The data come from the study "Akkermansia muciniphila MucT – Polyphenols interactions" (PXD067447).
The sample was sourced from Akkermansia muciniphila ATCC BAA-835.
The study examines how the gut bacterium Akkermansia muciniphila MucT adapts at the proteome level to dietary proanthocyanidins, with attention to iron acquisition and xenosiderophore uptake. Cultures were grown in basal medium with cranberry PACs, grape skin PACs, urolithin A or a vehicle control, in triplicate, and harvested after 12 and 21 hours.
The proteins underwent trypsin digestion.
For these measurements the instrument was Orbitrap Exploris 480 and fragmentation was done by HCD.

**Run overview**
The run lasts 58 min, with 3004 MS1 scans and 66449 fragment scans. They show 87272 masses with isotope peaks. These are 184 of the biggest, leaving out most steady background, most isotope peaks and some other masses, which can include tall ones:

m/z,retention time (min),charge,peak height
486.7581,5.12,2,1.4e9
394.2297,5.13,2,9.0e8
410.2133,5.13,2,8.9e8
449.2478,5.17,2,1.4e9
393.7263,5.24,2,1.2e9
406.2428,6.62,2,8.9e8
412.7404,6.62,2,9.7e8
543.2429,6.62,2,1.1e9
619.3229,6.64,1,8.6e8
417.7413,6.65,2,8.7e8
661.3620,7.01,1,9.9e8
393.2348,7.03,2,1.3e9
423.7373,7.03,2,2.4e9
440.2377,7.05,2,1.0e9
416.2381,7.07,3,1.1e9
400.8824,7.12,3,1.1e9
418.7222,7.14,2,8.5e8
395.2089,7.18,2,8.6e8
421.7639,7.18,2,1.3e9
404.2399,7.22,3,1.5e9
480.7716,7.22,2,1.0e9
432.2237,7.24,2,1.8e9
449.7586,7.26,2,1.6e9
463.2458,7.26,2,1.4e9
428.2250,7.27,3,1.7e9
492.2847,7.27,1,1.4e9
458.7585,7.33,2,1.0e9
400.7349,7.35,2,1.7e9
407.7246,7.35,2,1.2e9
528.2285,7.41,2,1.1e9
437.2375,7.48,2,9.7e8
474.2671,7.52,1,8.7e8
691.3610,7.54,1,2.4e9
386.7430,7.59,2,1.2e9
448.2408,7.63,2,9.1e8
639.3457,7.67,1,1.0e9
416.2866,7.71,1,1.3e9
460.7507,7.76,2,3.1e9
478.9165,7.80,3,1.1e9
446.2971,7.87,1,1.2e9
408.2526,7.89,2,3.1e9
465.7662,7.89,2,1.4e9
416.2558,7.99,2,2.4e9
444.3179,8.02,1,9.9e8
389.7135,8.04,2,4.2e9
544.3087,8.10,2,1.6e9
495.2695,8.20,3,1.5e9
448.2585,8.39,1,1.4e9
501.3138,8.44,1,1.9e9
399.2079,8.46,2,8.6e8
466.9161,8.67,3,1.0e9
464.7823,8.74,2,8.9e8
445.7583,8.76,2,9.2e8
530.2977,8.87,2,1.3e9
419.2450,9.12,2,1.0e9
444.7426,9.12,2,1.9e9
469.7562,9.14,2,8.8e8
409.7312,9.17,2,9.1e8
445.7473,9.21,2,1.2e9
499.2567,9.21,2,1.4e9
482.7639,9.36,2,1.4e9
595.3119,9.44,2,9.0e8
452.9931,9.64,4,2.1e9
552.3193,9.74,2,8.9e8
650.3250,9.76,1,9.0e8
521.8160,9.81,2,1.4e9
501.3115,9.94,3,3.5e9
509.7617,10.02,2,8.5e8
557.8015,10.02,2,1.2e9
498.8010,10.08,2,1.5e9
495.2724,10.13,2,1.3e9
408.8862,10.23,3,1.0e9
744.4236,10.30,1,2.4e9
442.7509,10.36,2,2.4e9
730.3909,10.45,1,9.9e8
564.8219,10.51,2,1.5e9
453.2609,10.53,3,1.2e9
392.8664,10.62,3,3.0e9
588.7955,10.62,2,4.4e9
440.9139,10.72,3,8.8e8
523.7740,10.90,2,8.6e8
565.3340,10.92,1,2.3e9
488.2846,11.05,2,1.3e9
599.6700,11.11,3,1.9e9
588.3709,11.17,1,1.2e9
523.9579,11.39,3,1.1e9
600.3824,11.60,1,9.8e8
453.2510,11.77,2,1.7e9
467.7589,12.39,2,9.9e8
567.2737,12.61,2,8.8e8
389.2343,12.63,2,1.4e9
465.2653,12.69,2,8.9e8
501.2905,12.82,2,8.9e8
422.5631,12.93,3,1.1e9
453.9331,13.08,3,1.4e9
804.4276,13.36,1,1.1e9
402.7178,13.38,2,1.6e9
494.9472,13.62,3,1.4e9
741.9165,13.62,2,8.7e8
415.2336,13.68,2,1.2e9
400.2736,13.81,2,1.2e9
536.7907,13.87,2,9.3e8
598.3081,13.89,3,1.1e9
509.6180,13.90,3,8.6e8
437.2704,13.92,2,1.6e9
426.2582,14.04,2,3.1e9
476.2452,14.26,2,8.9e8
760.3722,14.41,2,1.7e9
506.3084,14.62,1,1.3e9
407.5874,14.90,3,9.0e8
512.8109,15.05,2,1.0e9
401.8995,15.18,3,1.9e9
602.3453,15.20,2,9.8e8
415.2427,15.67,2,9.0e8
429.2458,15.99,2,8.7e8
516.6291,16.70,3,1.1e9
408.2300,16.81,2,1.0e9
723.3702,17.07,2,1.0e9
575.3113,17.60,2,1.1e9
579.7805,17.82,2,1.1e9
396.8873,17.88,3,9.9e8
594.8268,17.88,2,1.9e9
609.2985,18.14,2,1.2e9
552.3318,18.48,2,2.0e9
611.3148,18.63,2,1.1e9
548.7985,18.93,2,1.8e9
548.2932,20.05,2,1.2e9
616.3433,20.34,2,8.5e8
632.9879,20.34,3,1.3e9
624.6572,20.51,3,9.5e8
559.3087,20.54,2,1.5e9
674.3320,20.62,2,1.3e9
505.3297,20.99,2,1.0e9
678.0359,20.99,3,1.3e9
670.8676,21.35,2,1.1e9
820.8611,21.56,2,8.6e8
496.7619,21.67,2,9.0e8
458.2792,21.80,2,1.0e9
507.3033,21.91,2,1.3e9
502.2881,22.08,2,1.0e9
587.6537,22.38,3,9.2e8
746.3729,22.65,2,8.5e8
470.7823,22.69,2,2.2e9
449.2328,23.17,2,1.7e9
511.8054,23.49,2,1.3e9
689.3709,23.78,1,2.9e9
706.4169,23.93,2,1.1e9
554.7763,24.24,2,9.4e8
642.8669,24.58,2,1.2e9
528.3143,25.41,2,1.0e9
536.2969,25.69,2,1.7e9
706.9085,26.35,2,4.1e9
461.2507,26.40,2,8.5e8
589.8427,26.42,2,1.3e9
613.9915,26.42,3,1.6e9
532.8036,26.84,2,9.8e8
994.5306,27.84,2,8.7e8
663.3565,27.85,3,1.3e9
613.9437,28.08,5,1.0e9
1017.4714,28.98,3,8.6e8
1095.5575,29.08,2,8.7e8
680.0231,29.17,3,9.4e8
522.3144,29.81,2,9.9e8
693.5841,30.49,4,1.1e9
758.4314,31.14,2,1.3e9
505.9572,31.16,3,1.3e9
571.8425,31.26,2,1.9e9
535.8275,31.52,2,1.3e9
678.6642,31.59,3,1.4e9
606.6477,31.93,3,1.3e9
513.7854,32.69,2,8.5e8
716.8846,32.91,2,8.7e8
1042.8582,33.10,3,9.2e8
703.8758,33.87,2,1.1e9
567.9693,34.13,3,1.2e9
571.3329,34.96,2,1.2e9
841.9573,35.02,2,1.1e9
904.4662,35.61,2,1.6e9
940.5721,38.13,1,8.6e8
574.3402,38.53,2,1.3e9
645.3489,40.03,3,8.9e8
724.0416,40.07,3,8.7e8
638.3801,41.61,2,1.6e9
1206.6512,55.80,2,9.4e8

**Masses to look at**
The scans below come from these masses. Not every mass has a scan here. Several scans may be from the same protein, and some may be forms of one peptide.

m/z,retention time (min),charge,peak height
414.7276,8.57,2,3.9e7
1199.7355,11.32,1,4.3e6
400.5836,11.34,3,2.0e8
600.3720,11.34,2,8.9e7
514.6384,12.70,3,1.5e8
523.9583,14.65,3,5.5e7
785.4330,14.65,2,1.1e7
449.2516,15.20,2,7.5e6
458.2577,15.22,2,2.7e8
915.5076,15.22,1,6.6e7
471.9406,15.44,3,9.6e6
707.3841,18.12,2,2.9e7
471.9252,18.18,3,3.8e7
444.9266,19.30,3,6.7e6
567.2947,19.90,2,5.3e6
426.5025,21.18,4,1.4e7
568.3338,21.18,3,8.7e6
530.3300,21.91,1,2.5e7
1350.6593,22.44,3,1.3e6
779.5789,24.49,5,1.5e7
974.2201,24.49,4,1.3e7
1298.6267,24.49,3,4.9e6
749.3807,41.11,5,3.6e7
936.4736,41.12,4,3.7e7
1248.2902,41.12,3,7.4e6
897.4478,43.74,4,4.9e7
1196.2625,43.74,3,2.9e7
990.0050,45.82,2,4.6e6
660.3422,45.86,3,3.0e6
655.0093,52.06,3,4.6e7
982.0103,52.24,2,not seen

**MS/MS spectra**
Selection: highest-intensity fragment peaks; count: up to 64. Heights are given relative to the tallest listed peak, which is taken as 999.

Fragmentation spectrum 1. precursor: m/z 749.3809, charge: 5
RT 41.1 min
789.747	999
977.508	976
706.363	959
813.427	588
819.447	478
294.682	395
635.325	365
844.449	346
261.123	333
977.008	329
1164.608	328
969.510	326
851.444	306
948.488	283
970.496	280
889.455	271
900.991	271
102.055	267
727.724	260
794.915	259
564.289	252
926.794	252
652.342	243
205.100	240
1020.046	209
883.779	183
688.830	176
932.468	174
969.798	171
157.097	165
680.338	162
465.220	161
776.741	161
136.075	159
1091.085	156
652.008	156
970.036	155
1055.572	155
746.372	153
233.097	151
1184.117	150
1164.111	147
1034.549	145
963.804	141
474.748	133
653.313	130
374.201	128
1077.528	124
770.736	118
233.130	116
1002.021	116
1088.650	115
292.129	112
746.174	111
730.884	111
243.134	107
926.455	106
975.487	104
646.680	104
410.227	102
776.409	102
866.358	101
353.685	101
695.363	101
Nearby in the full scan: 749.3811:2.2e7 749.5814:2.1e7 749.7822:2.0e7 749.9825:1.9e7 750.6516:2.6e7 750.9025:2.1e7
Labelled peaks:
294.68  y5 2+
695.36  y13 2+
730.88  y14 2+
794.92  y15 2+
844.45  y16 2+
900.99  y17 2+
969.51  y18 2+
646.68  y18 3+
1020.05  y19 2+
1055.57  y20 2+
1091.09  y21 2+
727.72  y21 3+
770.74  y22 3+
1184.12  y23 2+
789.75  y23 3+
813.43  y24 3+
851.44  y25 3+
889.46  y26 3+
932.47  y27 3+
975.49  y28 3+
465.22  b5
564.29  b6
635.33  b7
706.36  b8
353.69  b8 2+
819.45  b9
410.23  b9 2+
948.49  b10
474.75  b10 2+
1077.53  b11
653.31  b13 2+
688.83  b14 2+
970.50  b30 3+
243.13  int(LE)
102.06  immonium E
Possible identities:
1. AGQHAVAALEENNAGEAATHLVQATQALAAMDGISRR, 0.99

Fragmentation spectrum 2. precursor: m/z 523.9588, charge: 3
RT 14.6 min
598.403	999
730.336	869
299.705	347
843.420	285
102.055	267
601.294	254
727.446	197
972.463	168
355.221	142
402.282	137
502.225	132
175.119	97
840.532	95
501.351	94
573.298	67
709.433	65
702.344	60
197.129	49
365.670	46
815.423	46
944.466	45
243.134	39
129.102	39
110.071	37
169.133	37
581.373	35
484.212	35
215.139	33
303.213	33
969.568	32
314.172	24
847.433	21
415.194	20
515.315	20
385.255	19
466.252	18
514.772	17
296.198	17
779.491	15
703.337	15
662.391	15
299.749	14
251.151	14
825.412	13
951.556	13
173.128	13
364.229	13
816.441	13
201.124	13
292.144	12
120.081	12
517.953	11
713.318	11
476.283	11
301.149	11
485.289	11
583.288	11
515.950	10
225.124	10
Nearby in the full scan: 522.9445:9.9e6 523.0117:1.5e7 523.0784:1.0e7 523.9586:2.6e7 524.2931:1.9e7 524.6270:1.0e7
Labelled peaks:
175.12  y1
303.21  y2
402.28  y3
501.35  y4
598.40  y5
299.71  y5 2+
727.45  y6
364.23  y6 2+
840.53  y7
969.57  y8
485.29  y8 2+
415.19  b3
502.23  b4
601.29  b5
301.15  b5 2+
730.34  b6
365.67  b6 2+
843.42  b7
972.46  b8
385.26  y3-NH3
581.37  y5-NH3
709.43  y6-H2O
355.22  y6-H2O 2+
951.56  y8-H2O
476.28  y8-H2O 2+
484.21  b4-H2O
583.29  b5-H2O
292.14  b5-H2O 2+
825.41  b7-H2O
573.30  a5
702.34  a6
815.42  a7
944.47  a8
517.95  p-H2O 3+
169.13  int(PV-CO)
197.13  int(PV)
215.14  int(EI-CO)
225.12  int(EI-H2O)
243.13  int(EI)
296.20  int(PVV)
102.06  immonium E
Possible identities:
1. REESVEIEPVVKR, 0.99

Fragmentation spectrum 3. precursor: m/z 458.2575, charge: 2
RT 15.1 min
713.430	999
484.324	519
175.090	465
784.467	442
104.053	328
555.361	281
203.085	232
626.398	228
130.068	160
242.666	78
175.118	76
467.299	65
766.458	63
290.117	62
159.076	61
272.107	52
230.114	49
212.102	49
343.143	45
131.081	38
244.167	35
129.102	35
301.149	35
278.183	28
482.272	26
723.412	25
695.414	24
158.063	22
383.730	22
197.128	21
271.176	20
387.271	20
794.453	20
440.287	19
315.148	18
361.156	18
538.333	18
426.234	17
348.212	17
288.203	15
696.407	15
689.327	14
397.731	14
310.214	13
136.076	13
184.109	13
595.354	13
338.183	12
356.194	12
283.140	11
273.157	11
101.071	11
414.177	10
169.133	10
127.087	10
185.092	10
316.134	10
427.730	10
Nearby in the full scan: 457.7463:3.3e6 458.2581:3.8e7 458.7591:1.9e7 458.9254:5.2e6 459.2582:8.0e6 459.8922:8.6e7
Labelled peaks:
175.12  y1
288.20  y2
387.27  y3
484.32  y4
242.67  y4 2+
555.36  y5
278.18  y5 2+
626.40  y6
713.43  y7
784.47  y8
203.09  b2
290.12  b3
361.16  b4
271.18  y2-NH3
467.30  y4-NH3
538.33  y5-NH3
695.41  y7-H2O
696.41  y7-NH3
348.21  y7-H2O 2+
766.46  y8-H2O
383.73  y8-H2O 2+
272.11  b3-H2O
343.14  b4-H2O
414.18  b5-H2O
175.09  a2
131.08  int(AS-CO)
159.08  int(AS)
169.13  int(PV-CO)
197.13  int(PV)
212.10  int(ASA-H2O)
230.11  int(ASA)
301.15  int(ASAA)
310.21  int(PVI)
104.05  immonium M
Possible identities:
1. MASAAPVIR, 0.99

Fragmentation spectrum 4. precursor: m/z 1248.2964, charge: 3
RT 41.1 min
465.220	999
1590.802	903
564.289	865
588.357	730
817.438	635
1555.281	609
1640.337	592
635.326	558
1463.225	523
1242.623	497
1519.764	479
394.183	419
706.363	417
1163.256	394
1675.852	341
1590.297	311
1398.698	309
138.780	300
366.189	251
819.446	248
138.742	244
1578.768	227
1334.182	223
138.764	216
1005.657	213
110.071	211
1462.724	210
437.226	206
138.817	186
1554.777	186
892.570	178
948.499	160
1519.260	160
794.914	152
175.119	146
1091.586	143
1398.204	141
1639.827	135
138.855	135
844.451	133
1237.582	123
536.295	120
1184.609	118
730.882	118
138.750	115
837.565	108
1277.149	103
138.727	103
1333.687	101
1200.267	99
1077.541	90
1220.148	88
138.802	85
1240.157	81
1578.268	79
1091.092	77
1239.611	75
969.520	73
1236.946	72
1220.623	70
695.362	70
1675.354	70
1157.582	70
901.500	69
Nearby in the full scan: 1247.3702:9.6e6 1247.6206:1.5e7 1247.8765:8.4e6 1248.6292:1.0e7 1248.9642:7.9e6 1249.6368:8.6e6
The same neutral mass as scan 1, at another charge and at about the same time. Recurring here: that scan's b9, b10, b11, y13 2+, y14 2+, y15 2+, y16 2+ and y18 2+.
Labelled peaks:
175.12  y1
588.36  y5
695.36  y13 2+
730.88  y14 2+
794.91  y15 2+
844.45  y16 2+
969.52  y18 2+
1333.69  y26 2+
1398.20  y27 2+
1462.72  y28 2+
1519.26  y29 2+
1554.78  y30 2+
1590.30  y31 2+
1639.83  y32 2+
1675.35  y33 2+
394.18  b4
465.22  b5
564.29  b6
635.33  b7
706.36  b8
819.45  b9
948.50  b10
1077.54  b11
1578.27  b32 2+
536.30  y10-H2O 2+
366.19  a4
437.23  a5
1242.62  p-NH3 3+
110.07  immonium H
1334.18  y26 2+ isotope
1398.70  y27 2+ isotope
1463.23  y28 2+ isotope
1519.76  y29 2+ isotope
1555.28  y30 2+ isotope
1578.77  b32 2+ isotope
1590.80  y31 2+ isotope
Possible identities:
1. AGQHAVAALEENNAGEAATHLVQATQALAAMDGISRR, 0.90

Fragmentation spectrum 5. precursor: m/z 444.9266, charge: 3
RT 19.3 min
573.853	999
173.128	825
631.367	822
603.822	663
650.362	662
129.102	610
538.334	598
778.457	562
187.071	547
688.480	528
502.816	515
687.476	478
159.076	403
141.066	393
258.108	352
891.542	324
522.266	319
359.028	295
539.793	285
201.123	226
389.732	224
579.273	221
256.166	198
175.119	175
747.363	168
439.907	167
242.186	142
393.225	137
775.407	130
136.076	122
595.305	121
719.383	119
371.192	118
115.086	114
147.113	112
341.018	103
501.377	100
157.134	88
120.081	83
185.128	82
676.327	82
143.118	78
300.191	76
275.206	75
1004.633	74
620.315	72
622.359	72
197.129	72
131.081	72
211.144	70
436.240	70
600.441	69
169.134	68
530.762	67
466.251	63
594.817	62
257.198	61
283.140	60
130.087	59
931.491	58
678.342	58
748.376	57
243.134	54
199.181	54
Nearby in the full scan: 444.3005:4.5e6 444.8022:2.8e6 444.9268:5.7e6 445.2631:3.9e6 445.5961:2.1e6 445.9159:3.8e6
Labelled peaks:
175.12  y1
393.23  y3
522.27  y4
650.36  y5
778.46  y6
389.73  y6 2+
891.54  y7
1004.63  y8
502.82  y8 2+
538.33  y9 2+
573.85  y10 2+
631.37  y11 2+
187.07  b2
258.11  b3
622.36  y11-H2O 2+
159.08  a2
157.13  int(AL-CO)
185.13  int(AL)
242.19  int(LK)
256.17  int(AAL)
257.20  int(KK)
371.19  int(DAAL)
120.08  immonium F
Possible identities:
1. ADAALLKKEFAR, 0.99

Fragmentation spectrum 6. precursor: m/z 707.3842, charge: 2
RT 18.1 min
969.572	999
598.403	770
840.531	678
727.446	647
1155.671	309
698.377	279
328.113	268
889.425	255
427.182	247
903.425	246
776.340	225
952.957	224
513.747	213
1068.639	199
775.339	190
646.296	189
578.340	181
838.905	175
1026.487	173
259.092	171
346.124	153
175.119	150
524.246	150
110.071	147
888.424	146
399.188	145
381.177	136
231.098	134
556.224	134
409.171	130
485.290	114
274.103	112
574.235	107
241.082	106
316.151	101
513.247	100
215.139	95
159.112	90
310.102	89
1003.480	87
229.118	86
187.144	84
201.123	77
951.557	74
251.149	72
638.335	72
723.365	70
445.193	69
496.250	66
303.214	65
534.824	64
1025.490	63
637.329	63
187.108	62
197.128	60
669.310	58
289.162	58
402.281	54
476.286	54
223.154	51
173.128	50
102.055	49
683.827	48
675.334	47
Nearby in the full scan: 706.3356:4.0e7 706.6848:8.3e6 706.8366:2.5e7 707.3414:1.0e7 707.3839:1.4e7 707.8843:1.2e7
Against scan 2, this peptide measures about 156.10 Da lighter. Shared peaks include scan 2's y1, y2, y3, y5, y6, y7, y8 and y8 2+. Moved by the same mass: scan 2's b3 to 259.09 (b2 here), b4 to 346.12 (b3 here), b5 to 445.19 (b4 here), b6 to 574.24 (b5 here).
Labelled peaks:
175.12  y1
303.21  y2
402.28  y3
598.40  y5
727.45  y6
840.53  y7
969.57  y8
485.29  y8 2+
1068.64  y9
534.82  y9 2+
1155.67  y10
578.34  y10 2+
259.09  b2
346.12  b3
445.19  b4
574.24  b5
951.56  y8-H2O
476.29  y8-H2O 2+
241.08  b2-H2O
328.11  b3-H2O
427.18  b4-H2O
556.22  b5-H2O
669.31  b6-H2O
102.06  a1
231.10  a2
698.38  p-H2O 2+
159.11  int(SV-CO)
187.11  int(SV)
197.13  int(PV)
201.12  int(VE-CO)
229.12  int(VE)
316.15  int(ESV)
Possible identities:
1. EESVEIEPVVKR, 0.99
Looks chimeric with: ASDIHIEPMENR (2+), giving b3 274.10, y2 289.16, b5 524.25, b6 637.33, y5 646.30, y6 775.34, y7 888.42, y8 1025.49

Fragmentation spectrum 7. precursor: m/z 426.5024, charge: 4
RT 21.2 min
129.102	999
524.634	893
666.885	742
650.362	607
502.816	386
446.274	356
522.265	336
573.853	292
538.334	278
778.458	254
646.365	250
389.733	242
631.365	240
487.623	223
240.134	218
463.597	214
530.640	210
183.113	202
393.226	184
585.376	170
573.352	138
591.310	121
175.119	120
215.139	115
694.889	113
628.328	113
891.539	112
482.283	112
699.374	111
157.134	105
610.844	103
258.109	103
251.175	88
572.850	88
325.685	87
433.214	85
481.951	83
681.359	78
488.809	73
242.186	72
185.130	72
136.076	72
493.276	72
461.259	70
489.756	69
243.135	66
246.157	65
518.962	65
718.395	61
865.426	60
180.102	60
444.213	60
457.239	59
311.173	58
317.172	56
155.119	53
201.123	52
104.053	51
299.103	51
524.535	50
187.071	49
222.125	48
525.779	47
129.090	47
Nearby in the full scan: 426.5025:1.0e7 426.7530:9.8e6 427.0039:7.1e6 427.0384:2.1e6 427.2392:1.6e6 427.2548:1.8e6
Against scan 5, the neutral mass is about 370.22 Da heavier. Recurring here: that scan's y5, y6, y6 2+, y7, y8 2+, y9 2+, y10 2+ and y11 2+. Moved by the same mass: scan 5's b3 to 628.33 (b6 here).
Labelled peaks:
175.12  y1
246.16  y2
393.23  y3
522.27  y4
650.36  y5
325.69  y5 2+
778.46  y6
389.73  y6 2+
891.54  y7
446.27  y7 2+
502.82  y8 2+
538.33  y9 2+
573.85  y10 2+
631.37  y11 2+
666.89  y12 2+
487.62  y13 3+
530.64  y14 3+
243.14  b2
628.33  b6
699.37  b7
317.17  y5-NH3 2+
681.36  b7-H2O
215.14  a2
157.13  int(AL-CO)
185.13  int(AL)
187.07  int(AD)
242.19  int(LK)
258.11  int(ADA)
Possible identities:
1. IEKADAALLKKEFAR, 0.99

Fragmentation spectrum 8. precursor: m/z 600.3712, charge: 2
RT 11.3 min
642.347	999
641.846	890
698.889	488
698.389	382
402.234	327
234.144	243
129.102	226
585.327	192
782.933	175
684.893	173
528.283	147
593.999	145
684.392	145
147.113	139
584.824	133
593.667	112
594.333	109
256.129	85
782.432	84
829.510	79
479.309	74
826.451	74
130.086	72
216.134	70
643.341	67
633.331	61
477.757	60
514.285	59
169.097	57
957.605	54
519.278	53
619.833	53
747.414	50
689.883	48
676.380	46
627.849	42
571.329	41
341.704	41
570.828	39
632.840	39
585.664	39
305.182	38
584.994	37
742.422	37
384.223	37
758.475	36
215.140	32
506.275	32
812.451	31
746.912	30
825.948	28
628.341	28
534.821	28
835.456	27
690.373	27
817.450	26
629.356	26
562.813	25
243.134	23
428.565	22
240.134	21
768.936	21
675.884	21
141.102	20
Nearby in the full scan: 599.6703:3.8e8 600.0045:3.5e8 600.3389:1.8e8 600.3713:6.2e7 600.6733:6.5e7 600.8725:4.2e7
Labelled peaks:
147.11  y1
758.48  y7
829.51  y8
957.61  y9
479.31  y9 2+
243.13  b2
812.45  b8
129.10  y1-H2O
130.09  y1-NH3
534.82  y10-H2O 2+
215.14  a2
Possible identities:
1. IEKADAALLKK, 0.90

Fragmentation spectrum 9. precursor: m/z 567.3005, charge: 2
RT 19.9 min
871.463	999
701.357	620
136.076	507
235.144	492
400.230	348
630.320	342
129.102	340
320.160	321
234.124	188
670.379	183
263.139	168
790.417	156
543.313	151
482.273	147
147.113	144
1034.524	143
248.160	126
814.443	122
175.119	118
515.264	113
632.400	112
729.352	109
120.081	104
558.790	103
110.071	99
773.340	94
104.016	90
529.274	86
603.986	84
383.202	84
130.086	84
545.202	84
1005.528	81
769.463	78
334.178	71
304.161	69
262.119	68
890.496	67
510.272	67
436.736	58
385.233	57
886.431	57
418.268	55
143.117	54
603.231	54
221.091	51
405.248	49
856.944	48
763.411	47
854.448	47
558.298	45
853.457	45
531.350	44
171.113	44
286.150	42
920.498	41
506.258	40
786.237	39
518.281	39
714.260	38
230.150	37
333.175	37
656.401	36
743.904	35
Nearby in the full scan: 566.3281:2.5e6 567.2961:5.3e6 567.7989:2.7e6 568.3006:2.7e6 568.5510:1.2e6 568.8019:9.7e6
Labelled peaks:
175.12  y1
400.23  y4
529.27  y5
630.32  y6
701.36  y7
814.44  y8
871.46  y9
1034.52  y10
263.14  b2
320.16  b3
286.15  y3-NH3
383.20  y4-NH3
853.46  y9-H2O
235.14  a2
558.30  p-H2O 2+
558.79  p-NH3 2+
143.12  int(GL-CO)
171.11  int(GL)
221.09  int(YG)
334.18  int(YGL)
136.08  immonium Y
Possible identities:
1. VYGLATEPGAR, 0.99

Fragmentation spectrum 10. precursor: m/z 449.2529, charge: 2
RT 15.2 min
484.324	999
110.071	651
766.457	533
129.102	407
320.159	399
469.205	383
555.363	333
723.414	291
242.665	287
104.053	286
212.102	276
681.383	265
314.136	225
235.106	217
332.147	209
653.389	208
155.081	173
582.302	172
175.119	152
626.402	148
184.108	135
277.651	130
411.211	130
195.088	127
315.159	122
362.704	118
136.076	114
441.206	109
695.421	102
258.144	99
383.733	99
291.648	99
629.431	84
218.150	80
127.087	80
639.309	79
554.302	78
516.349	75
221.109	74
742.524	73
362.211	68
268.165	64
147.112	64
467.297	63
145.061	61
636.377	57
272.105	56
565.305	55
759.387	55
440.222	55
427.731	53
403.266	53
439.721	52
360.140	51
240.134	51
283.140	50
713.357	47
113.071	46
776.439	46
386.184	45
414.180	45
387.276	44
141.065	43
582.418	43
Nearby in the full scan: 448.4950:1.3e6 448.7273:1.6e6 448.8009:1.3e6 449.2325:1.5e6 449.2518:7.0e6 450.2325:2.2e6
Relative to scan 3, the neutral mass is about 18.01 Da lighter. Shared peaks include scan 3's y1, y3, y4, y4 2+, y5 and y6. Moved by the same mass: scan 3's b3 to 272.11, y7 to 695.42, y8 to 766.46.
Labelled peaks:
175.12  y1
387.28  y3
484.32  y4
242.67  y4 2+
555.36  y5
626.40  y6
695.42  y7
766.46  y8
383.73  y8 2+
272.11  b3
414.18  b5
467.30  y4-NH3
386.18  a5
212.10  int(AS(-h2o)A)
240.13  int(AAP)
268.17  int(APV)
283.14  int(AS(-h2o)AA)
104.05  immonium M
Possible identities:
1. MAS(-h2o)AAPVIR, 0.90

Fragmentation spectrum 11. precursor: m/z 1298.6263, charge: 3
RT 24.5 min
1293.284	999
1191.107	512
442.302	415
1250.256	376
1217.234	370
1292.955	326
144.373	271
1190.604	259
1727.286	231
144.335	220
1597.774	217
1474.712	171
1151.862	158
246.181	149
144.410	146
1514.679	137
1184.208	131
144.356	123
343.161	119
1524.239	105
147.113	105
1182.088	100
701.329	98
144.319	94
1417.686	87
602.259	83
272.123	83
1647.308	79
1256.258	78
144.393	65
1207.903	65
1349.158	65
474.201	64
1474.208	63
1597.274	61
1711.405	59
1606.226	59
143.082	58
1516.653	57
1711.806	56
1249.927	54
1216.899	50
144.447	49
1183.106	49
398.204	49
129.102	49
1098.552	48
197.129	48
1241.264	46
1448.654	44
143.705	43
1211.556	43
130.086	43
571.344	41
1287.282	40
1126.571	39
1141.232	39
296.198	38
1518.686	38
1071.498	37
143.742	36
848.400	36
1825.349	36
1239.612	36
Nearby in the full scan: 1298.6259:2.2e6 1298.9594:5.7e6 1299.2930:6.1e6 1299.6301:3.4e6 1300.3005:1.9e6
Labelled peaks:
147.11  y1
246.18  y2
442.30  y4
571.34  y5
1126.57  y20 2+
1190.60  y21 2+
1474.21  y26 2+
1597.27  y28 2+
143.08  b2
272.12  b3
343.16  b4
474.20  b5
602.26  b6
701.33  b7
848.40  b8
1514.68  b14
129.10  y1-H2O
130.09  y1-NH3
1182.09  y21-NH3 2+
1239.61  y22-NH3 2+
1292.96  p-NH3 3+
296.20  int(PVV)
1191.11  y21 2+ isotope
1293.28  p-NH3 3+ isotope
1474.71  y26 2+ isotope
1597.77  y28 2+ isotope
Possible identities:
1. AAEAMQVFVNHNSDQGPNGHGYRREESVEIEPVVK, 0.90

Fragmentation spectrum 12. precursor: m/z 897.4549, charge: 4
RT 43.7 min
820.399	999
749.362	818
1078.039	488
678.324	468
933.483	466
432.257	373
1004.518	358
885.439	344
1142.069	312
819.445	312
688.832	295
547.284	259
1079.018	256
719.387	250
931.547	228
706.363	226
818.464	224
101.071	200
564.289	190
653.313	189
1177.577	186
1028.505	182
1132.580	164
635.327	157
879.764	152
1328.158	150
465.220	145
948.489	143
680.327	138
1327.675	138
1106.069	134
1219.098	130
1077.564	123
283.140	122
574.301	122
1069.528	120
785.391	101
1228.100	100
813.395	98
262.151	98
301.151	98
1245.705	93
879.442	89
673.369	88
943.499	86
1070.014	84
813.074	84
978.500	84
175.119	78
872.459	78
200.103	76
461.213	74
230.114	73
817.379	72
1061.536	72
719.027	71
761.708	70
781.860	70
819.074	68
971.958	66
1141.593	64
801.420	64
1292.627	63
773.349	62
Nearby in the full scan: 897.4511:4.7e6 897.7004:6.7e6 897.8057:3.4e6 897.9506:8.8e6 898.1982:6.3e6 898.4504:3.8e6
Relative to scan 4, this peptide measures about 156.08 Da lighter. Shared peaks include that scan's b5, b6, b7, b8, b9, b10 and y1.
Labelled peaks:
175.12  y1
262.15  y2
432.26  y4
547.28  y5
678.32  y6
749.36  y7
820.40  y8
933.48  y9
1004.52  y10
1132.58  y11
1077.56  y21 2+
1106.07  y22 2+
1141.59  y23 2+
465.22  b5
564.29  b6
635.33  b7
706.36  b8
819.45  b9
948.49  b10
653.31  b13 2+
688.83  b14 2+
781.86  b16 2+
817.38  b17 2+
971.96  b20 2+
1028.51  b21 2+
1078.04  b22 2+
719.03  b22 3+
1142.07  b23 2+
761.71  b23 3+
1177.58  b24 2+
785.39  b24 3+
1228.10  b25 2+
819.07  b25 3+
885.44  b27 3+
680.33  b14-NH3 2+
773.35  b16-NH3 2+
1069.53  b22-NH3 2+
1219.10  b25-H2O 2+
101.07  a2
200.10  int(QA)
230.11  int(TQ)
283.14  int(QAT-H2O)
301.15  int(QAT)
Possible identities:
1. AGQHAVAALEENNAGEAATHLVQATQALAAMDGISR, 0.90

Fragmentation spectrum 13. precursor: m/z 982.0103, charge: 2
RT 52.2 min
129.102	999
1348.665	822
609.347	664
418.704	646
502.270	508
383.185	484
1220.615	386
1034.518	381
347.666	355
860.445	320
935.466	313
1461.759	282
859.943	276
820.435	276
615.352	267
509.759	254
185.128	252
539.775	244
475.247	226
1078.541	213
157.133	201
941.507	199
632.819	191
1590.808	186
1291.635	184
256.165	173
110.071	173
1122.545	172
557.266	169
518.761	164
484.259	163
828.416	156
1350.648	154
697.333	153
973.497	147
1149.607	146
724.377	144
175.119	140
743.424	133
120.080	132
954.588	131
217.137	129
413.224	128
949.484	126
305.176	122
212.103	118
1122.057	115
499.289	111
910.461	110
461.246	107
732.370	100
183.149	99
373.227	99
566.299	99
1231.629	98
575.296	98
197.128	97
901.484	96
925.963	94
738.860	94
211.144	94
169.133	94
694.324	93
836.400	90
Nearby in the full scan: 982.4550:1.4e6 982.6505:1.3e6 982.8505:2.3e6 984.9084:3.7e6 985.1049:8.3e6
Labelled peaks:
175.12  y1
820.44  y7
935.47  y8
1034.52  y9
1220.62  y10
1291.64  y11
1348.67  y12
1461.76  y13
1590.81  y14
859.94  y15 2+
373.23  b3
502.27  b4
615.35  b5
743.42  b7
732.37  y6-NH3
484.26  b4-H2O
217.14  a2
973.50  p-NH3 2+
120.08  immonium F
860.45  y15 2+ isotope
Possible identities:
1. LMKEIGAWVDAFEQLGR, 0.99

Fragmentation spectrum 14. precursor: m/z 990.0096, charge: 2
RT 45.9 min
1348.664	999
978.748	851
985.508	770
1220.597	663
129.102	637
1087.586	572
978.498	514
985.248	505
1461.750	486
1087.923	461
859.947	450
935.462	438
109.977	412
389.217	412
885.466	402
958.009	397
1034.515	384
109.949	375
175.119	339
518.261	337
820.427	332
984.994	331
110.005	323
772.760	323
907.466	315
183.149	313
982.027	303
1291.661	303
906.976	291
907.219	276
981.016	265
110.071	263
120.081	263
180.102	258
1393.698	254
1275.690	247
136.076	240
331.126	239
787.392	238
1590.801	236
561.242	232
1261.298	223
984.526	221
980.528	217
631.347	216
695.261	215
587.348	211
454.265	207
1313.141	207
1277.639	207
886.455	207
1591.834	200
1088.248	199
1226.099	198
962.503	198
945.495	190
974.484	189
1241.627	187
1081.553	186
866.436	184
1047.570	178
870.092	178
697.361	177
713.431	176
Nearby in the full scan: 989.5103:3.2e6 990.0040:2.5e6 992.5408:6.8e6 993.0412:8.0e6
Relative to scan 13, this peptide measures about 16.00 Da heavier. Shared peaks include that scan's y8, y9, y10, y11, y12, y13, y14 and y15 2+. Moved by the same mass: that scan's b3 to 389.22, b4 to 518.26, b5 to 631.35.
Labelled peaks:
175.12  y1
820.43  y7
935.46  y8
1034.52  y9
1220.60  y10
1291.66  y11
1348.66  y12
1461.75  y13
1590.80  y14
859.95  y15 2+
389.22  b3
518.26  b4
631.35  b5
945.50  b8
787.39  y14-NH3 2+
454.27  b4-CH4SO
958.01  p-CH4SO 2+
981.02  p-H2O 2+
120.08  immonium F
Possible identities:
1. LM(ox)KEIGAWVDAFEQLGR, 0.99

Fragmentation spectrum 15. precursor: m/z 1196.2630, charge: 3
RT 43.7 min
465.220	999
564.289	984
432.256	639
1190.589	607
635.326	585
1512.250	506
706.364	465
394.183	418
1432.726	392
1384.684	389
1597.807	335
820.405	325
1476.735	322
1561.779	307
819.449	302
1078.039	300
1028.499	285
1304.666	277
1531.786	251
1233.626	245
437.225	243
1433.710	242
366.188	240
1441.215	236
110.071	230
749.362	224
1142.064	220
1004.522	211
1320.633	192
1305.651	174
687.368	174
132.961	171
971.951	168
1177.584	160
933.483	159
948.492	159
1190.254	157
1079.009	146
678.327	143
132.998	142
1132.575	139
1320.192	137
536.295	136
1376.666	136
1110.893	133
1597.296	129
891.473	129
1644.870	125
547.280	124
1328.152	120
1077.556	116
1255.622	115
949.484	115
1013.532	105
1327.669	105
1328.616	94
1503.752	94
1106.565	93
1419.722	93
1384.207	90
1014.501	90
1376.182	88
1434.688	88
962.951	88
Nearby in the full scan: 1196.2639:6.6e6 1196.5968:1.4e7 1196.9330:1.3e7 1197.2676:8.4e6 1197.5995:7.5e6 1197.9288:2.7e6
The same neutral mass as scan 12, at another charge and at about the same time. Recurring here: scan 12's y5, y6, y7, y8, y9, y10, y11 and y21 2+.
Labelled peaks:
432.26  y4
547.28  y5
678.33  y6
749.36  y7
820.41  y8
933.48  y9
1004.52  y10
1132.58  y11
1233.63  y12
1304.67  y13
1432.73  y14
1531.79  y15
1644.87  y16
891.47  y17 2+
1077.56  y21 2+
1255.62  y25 2+
1384.68  y27 2+
1441.22  y28 2+
1476.74  y29 2+
1512.25  y30 2+
1561.78  y31 2+
1597.30  y32 2+
1110.89  y33 3+
394.18  b4
465.22  b5
564.29  b6
635.33  b7
706.36  b8
819.45  b9
948.49  b10
1376.67  b14
971.95  b20 2+
1028.50  b21 2+
1078.04  b22 2+
1142.06  b23 2+
1177.58  b24 2+
1327.67  b27 2+
1384.21  b28 2+
1419.72  b29 2+
1503.75  y30-NH3 2+
962.95  b20-H2O 2+
366.19  a4
437.23  a5
536.30  a6
1190.25  p-H2O 3+
1190.59  p-NH3 3+
110.07  immonium H
1597.81  y32 2+ isotope
Possible identities:
1. AGQHAVAALEENNAGEAATHLVQATQALAAMDGISR, 0.99

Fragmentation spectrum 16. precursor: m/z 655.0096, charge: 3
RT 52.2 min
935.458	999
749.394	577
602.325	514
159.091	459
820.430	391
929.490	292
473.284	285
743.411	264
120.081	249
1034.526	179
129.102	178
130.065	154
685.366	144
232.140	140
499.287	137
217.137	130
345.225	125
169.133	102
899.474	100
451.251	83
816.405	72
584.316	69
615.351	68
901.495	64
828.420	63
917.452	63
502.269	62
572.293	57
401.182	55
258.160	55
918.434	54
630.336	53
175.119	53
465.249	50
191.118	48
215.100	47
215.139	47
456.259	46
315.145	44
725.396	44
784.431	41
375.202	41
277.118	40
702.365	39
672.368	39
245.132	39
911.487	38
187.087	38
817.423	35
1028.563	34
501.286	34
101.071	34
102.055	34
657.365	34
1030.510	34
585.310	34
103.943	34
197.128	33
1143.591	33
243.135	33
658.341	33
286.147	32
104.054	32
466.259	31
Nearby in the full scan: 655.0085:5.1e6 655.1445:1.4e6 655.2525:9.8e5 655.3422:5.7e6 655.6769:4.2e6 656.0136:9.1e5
The same neutral mass as scan 13, in a different charge state and at about the same time. The peaks in common include that scan's b4, b5, b7, y1, y7, y8 and y9.
Labelled peaks:
175.12  y1
232.14  y2
345.23  y3
473.28  y4
602.33  y5
749.39  y6
375.20  y6 2+
820.43  y7
935.46  y8
1034.53  y9
245.13  b2
502.27  b4
615.35  b5
672.37  b6
743.41  b7
929.49  b8
465.25  b8 2+
1028.56  b9
1143.59  b10
572.29  b10 2+
456.26  y4-NH3
584.32  y5-H2O
917.45  y8-H2O
918.43  y8-NH3
725.40  b7-H2O
911.49  b8-H2O
217.14  a2
901.50  a8
215.14  int(EI-CO)
243.14  int(EI)
277.12  int(FE)
315.15  int(GAW)
401.18  int(WVD)
101.07  immonium Q
102.06  immonium E
104.05  immonium M
120.08  immonium F
159.09  immonium W
Possible identities:
1. LMKEIGAWVDAFEQLGR, 0.99

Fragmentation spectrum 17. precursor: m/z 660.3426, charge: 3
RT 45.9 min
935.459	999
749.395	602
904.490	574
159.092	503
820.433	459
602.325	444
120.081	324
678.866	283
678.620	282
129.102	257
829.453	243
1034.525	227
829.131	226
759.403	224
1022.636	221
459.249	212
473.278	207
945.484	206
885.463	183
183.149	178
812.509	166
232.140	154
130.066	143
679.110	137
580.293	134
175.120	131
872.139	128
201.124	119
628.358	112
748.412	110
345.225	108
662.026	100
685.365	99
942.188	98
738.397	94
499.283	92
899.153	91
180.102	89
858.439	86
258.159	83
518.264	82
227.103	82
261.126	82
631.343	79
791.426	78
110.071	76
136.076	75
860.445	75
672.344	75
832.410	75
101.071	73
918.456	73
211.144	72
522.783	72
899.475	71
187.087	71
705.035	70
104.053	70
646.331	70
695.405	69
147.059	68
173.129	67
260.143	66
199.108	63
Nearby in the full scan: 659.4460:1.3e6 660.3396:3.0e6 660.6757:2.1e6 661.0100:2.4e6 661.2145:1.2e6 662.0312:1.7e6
Same neutral mass as scan 14, at another charge and at about the same time. The peaks in common include scan 14's b4, b5, b8, y1, y7, y8 and y9.
Labelled peaks:
175.12  y1
232.14  y2
345.23  y3
473.28  y4
602.33  y5
749.40  y6
820.43  y7
935.46  y8
1034.53  y9
646.33  y11 2+
261.13  b2
518.26  b4
631.34  b5
759.40  b7
945.48  b8
522.78  b9 2+
580.29  b10 2+
695.41  b7-CH4SO
101.07  immonium Q
104.05  immonium M
120.08  immonium F
159.09  immonium W
Possible identities:
1. LM(ox)KEIGAWVDAFEQLGR, 0.99

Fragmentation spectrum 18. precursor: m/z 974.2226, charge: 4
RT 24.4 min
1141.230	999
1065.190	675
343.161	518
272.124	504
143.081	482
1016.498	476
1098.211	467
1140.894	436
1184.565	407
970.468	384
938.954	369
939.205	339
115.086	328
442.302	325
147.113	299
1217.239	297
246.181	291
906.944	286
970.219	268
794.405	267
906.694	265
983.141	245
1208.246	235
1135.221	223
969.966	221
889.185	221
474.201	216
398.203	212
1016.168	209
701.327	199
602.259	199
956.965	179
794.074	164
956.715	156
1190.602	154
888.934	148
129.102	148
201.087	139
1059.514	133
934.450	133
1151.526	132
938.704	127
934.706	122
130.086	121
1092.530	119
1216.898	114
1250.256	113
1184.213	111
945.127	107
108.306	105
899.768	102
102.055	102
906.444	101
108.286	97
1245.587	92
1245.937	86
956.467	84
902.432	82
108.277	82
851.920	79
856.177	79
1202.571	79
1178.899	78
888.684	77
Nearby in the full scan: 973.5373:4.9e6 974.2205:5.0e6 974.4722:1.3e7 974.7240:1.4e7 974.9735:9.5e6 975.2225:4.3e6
Same neutral mass as scan 11, in a different charge state and at about the same time. Recurring here: scan 11's b4, b5, b6, b7, y1, y2, y4 and y21 2+.
Labelled peaks:
147.11  y1
246.18  y2
442.30  y4
1190.60  y21 2+
794.07  y21 3+
945.13  y25 3+
983.14  y26 3+
1016.17  y27 3+
1065.19  y28 3+
1098.21  y29 3+
1140.89  y30 3+
1184.57  y31 3+
1208.25  y32 3+
906.44  y32 4+
938.70  y33 4+
956.47  y34 4+
143.08  b2
272.12  b3
343.16  b4
474.20  b5
602.26  b6
701.33  b7
1151.53  b31 3+
1216.90  b33 3+
129.10  y1-H2O
130.09  y1-NH3
115.09  a2
969.97  p-NH3 4+
201.09  int(AE)
102.06  immonium E
794.41  y21 3+ isotope
906.69  y32 4+ isotope
906.94  y32 4+ 2nd isotope
938.95  y33 4+ isotope
939.21  y33 4+ 2nd isotope
956.72  y34 4+ isotope
956.97  y34 4+ 2nd isotope
970.22  p-NH3 4+ isotope
970.47  p-NH3 4+ 2nd isotope
1016.50  y27 3+ isotope
1141.23  y30 3+ isotope
1217.24  b33 3+ isotope
Possible identities:
1. AAEAMQVFVNHNSDQGPNGHGYRREESVEIEPVVK, 0.90

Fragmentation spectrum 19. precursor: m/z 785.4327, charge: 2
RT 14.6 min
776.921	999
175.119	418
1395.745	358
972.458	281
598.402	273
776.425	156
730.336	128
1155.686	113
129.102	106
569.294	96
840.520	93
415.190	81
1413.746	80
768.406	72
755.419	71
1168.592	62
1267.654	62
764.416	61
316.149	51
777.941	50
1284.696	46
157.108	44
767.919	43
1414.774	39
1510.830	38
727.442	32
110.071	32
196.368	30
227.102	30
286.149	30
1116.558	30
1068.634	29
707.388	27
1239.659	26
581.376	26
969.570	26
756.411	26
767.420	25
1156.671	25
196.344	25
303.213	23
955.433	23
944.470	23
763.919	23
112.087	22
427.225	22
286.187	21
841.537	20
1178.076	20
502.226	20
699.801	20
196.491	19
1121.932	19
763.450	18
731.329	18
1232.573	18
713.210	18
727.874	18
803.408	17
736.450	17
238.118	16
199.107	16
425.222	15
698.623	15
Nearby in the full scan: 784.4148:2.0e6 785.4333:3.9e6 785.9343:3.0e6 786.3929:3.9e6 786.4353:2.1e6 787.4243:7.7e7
Same neutral mass as scan 2, in a different charge state and at about the same time. Shared peaks include scan 2's b6, b8, y1, y2, y5, y6, y7 and y8.
Labelled peaks:
175.12  y1
303.21  y2
598.40  y5
727.44  y6
840.52  y7
969.57  y8
1068.63  y9
1155.69  y10
1284.70  y11
1413.75  y12
707.39  y12 2+
286.15  b2
415.19  b3
502.23  b4
730.34  b6
972.46  b8
1168.59  b10
1267.65  b11
1395.75  b12
157.11  y1-H2O
286.19  y2-NH3
581.38  y5-NH3
955.43  b8-NH3
944.47  a8
1239.66  a11
776.43  p-H2O 2+
776.92  p-NH3 2+
199.11  int(EP-CO)
227.10  int(EP)
316.15  int(ESV)
112.09  immonium R-NH3
Possible identities:
1. REESVEIEPVVKR, 0.99

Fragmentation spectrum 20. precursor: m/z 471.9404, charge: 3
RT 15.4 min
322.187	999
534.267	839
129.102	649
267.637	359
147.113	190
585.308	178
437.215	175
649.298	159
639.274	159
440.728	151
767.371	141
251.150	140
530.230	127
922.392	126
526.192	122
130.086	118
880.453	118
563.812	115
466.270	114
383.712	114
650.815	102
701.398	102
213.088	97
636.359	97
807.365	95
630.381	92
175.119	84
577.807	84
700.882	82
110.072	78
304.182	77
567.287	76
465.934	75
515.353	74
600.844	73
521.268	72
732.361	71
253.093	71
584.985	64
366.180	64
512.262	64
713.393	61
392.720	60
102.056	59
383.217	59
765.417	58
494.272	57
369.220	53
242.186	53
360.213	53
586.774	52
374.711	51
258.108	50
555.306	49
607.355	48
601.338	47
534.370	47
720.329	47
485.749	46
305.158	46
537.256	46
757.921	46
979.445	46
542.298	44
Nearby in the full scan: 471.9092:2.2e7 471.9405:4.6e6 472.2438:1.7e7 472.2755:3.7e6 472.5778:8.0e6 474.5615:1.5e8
Labelled peaks:
147.11  y1
515.35  y5
630.38  y6
713.39  b6
392.72  b7 2+
485.75  b9 2+
521.27  b10 2+
577.81  b11 2+
129.10  y1-H2O
130.09  y1-NH3
567.29  b5-H2O
383.71  b7-H2O 2+
512.26  b10-H2O 2+
102.06  a1
465.93  p-H2O 3+
466.27  p-NH3 3+
Possible identities:
1. EGRIEKADAALLK, 0.99
Looks chimeric with: LKLHDSADPDFR (3+), giving y1 175.12, b2 242.19, y2 322.19, y3 437.22, y4 534.27, b5 607.36, y6 720.33, y7 807.37, b8 880.45, y8 922.39

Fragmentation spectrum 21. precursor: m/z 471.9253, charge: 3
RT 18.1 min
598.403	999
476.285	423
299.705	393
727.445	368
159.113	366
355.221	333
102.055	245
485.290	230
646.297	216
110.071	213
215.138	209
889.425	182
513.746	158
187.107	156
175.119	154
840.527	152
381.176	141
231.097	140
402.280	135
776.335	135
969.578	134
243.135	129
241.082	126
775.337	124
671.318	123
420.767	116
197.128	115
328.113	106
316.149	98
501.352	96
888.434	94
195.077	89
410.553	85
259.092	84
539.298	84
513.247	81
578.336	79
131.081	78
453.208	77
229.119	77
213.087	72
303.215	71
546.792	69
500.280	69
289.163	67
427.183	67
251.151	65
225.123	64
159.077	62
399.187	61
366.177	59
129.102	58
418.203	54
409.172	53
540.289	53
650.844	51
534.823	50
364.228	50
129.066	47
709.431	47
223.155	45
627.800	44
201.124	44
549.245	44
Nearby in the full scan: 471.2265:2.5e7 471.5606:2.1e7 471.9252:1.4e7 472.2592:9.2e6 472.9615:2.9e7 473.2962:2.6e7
The same neutral mass as scan 6, at another charge and at about the same time. The peaks in common include that scan's y3, y5, y6, y7, y8, y8 2+, y9 2+ and y10 2+.
Labelled peaks:
175.12  y1
303.22  y2
402.28  y3
501.35  y4
598.40  y5
299.71  y5 2+
727.45  y6
364.23  y6 2+
840.53  y7
420.77  y7 2+
969.58  y8
485.29  y8 2+
534.82  y9 2+
578.34  y10 2+
259.09  b2
709.43  y6-H2O
355.22  y6-H2O 2+
476.29  y8-H2O 2+
241.08  b2-H2O
328.11  b3-H2O
427.18  b4-H2O
102.06  a1
231.10  a2
159.11  int(SV-CO)
187.11  int(SV)
197.13  int(PV)
201.12  int(VE-CO)
215.14  int(EI-CO)
225.12  int(EI-H2O)
229.12  int(VE)
243.14  int(EI)
316.15  int(ESV)
Possible identities:
1. EESVEIEPVVKR, 0.99
Looks chimeric with: ASDIHIEPMENR (3+), giving b2 159.08, y2 289.16, y3 418.20, y4 549.25, y5 646.30, y6 775.34

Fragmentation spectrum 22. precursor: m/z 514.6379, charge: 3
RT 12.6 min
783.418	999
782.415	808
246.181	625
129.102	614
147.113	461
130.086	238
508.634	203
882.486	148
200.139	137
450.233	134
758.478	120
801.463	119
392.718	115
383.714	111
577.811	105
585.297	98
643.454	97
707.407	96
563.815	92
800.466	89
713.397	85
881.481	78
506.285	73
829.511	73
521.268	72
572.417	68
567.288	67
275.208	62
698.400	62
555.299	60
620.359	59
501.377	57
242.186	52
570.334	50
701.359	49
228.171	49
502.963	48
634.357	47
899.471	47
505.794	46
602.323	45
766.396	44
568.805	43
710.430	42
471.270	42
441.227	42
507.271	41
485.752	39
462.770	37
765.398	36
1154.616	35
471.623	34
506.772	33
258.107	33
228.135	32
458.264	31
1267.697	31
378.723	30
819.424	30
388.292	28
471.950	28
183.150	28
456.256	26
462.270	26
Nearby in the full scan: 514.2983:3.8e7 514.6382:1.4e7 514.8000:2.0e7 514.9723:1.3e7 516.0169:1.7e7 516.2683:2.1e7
Compared with scan 20, the neutral mass is about 128.09 Da heavier. Recurring here: scan 20's b6, b7 2+, b9 2+, b10 2+, b11 2+ and y1. Moved by the same mass: scan 20's y5 to 643.45 (y6 here), y6 to 758.48 (y7 here).
Labelled peaks:
147.11  y1
275.21  y2
388.29  y3
501.38  y4
572.42  y5
643.45  y6
758.48  y7
829.51  y8
471.62  y13 3+
456.26  b4
585.30  b5
713.40  b6
392.72  b7 2+
450.23  b8 2+
485.75  b9 2+
521.27  b10 2+
1154.62  b11
577.81  b11 2+
1267.70  b12
634.36  b12 2+
698.40  b13 2+
129.10  y1-H2O
130.09  y1-NH3
567.29  b5-H2O
383.71  b7-H2O 2+
441.23  b8-H2O 2+
568.81  b11-H2O 2+
508.63  p-H2O 3+
258.11  int(ADA)
Possible identities:
1. EGRIEKADAALLKK, 0.99
Looks chimeric with: NLSRVPDVK (2+), giving b2 228.14, y2 246.18, y4 458.26, b4 471.27, b5 570.33, b7 782.42, y7 800.47, b8 881.48

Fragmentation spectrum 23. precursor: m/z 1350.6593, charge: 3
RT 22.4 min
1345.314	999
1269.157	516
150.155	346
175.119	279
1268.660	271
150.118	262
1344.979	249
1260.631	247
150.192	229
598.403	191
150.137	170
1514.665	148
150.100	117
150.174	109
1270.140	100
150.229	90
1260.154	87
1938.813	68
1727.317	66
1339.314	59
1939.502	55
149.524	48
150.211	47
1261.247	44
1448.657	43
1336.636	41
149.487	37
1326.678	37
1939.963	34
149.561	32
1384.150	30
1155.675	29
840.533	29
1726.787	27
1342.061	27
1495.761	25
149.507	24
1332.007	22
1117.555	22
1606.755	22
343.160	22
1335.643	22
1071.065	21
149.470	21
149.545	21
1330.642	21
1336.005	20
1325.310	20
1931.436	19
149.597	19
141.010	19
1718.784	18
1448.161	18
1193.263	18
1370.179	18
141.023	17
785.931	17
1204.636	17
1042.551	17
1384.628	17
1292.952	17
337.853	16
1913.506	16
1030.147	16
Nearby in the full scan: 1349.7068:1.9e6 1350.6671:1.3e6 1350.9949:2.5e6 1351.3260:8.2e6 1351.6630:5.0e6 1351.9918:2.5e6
Against scan 18, the neutral mass is about 156.09 Da heavier. Shared peaks include that scan's b4. Moved by the same mass, divided by the ion's charge: that scan's y4 to 598.40 (y5 here), y21 2+ to 1268.66 (y22 2+ here).
Labelled peaks:
175.12  y1
598.40  y5
840.53  y7
1155.68  y10
1204.64  y21 2+
1268.66  y22 2+
343.16  b4
1514.67  b14
1448.16  b26 2+
1726.79  b31 2+
1260.15  y22-NH3 2+
1344.98  p-NH3 3+
1269.16  y22 2+ isotope
1345.31  p-NH3 3+ isotope
1448.66  b26 2+ isotope
Possible identities:
1. AAEAMQVFVNHNSDQGPNGHGYRREESVEIEPVVKR, 0.60

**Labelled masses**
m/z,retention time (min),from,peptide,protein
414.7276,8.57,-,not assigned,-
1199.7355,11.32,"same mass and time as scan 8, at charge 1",IEKADAALLKK,Hyalurononglucosaminidase (B2ULA9)
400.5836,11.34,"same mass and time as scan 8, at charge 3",IEKADAALLKK,Hyalurononglucosaminidase (B2ULA9)
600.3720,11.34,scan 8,IEKADAALLKK,Hyalurononglucosaminidase (B2ULA9)
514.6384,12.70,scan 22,EGRIEKADAALLKK,Hyalurononglucosaminidase (B2ULA9)
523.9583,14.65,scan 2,REESVEIEPVVKR,Hyalurononglucosaminidase (B2ULA9)
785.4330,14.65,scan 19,REESVEIEPVVKR,Hyalurononglucosaminidase (B2ULA9)
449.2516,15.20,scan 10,MAS(-h2o)AAPVIR,Hyalurononglucosaminidase (B2ULA9)
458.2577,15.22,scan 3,MASAAPVIR,Hyalurononglucosaminidase (B2ULA9)
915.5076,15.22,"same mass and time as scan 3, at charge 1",MASAAPVIR,Hyalurononglucosaminidase (B2ULA9)
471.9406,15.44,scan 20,EGRIEKADAALLK,Hyalurononglucosaminidase (B2ULA9)
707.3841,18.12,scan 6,EESVEIEPVVKR,Hyalurononglucosaminidase (B2ULA9)
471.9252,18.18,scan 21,EESVEIEPVVKR,Hyalurononglucosaminidase (B2ULA9)
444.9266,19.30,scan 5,ADAALLKKEFAR,Hyalurononglucosaminidase (B2ULA9)
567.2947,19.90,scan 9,VYGLATEPGAR,Hyalurononglucosaminidase (B2ULA9)
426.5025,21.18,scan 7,IEKADAALLKKEFAR,Hyalurononglucosaminidase (B2ULA9)
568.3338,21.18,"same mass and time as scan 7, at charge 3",IEKADAALLKKEFAR,Hyalurononglucosaminidase (B2ULA9)
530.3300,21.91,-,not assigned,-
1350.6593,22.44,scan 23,AAEAMQVFVNHNSDQGPNGHGYRREESVEIEPVVKR (uncertain),"Hyalurononglucosaminidase (B2ULA9), if the peptide is right"
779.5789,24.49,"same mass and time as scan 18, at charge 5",AAEAMQVFVNHNSDQGPNGHGYRREESVEIEPVVK,Hyalurononglucosaminidase (B2ULA9)
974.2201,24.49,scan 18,AAEAMQVFVNHNSDQGPNGHGYRREESVEIEPVVK,Hyalurononglucosaminidase (B2ULA9)
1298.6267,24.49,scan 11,AAEAMQVFVNHNSDQGPNGHGYRREESVEIEPVVK,Hyalurononglucosaminidase (B2ULA9)
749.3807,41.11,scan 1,AGQHAVAALEENNAGEAATHLVQATQALAAMDGISRR,Hyalurononglucosaminidase (B2ULA9)
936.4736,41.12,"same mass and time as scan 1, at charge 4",AGQHAVAALEENNAGEAATHLVQATQALAAMDGISRR,Hyalurononglucosaminidase (B2ULA9)
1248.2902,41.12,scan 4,AGQHAVAALEENNAGEAATHLVQATQALAAMDGISRR,Hyalurononglucosaminidase (B2ULA9)
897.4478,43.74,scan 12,AGQHAVAALEENNAGEAATHLVQATQALAAMDGISR,Hyalurononglucosaminidase (B2ULA9)
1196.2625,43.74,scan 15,AGQHAVAALEENNAGEAATHLVQATQALAAMDGISR,Hyalurononglucosaminidase (B2ULA9)
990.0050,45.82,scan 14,LM(ox)KEIGAWVDAFEQLGR,Hyalurononglucosaminidase (B2ULA9)
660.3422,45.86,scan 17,LM(ox)KEIGAWVDAFEQLGR,Hyalurononglucosaminidase (B2ULA9)
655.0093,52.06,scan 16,LMKEIGAWVDAFEQLGR,Hyalurononglucosaminidase (B2ULA9)
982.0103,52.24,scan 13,LMKEIGAWVDAFEQLGR,Hyalurononglucosaminidase (B2ULA9)

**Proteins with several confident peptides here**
- Scans 1, 2, 3, 4, 5, 6, 7, 8, 9, 10, 11, 12, 13, 14, 15, 16, 17, 18, 19, 20, 21 and 22: 13 peptides of Hyalurononglucosaminidase (Amuc_0052, B2ULA9). These scans cover residues 354-364, 415-450, 457-483 and 491-544 of its 953 residues. Scan 23 may belong here too.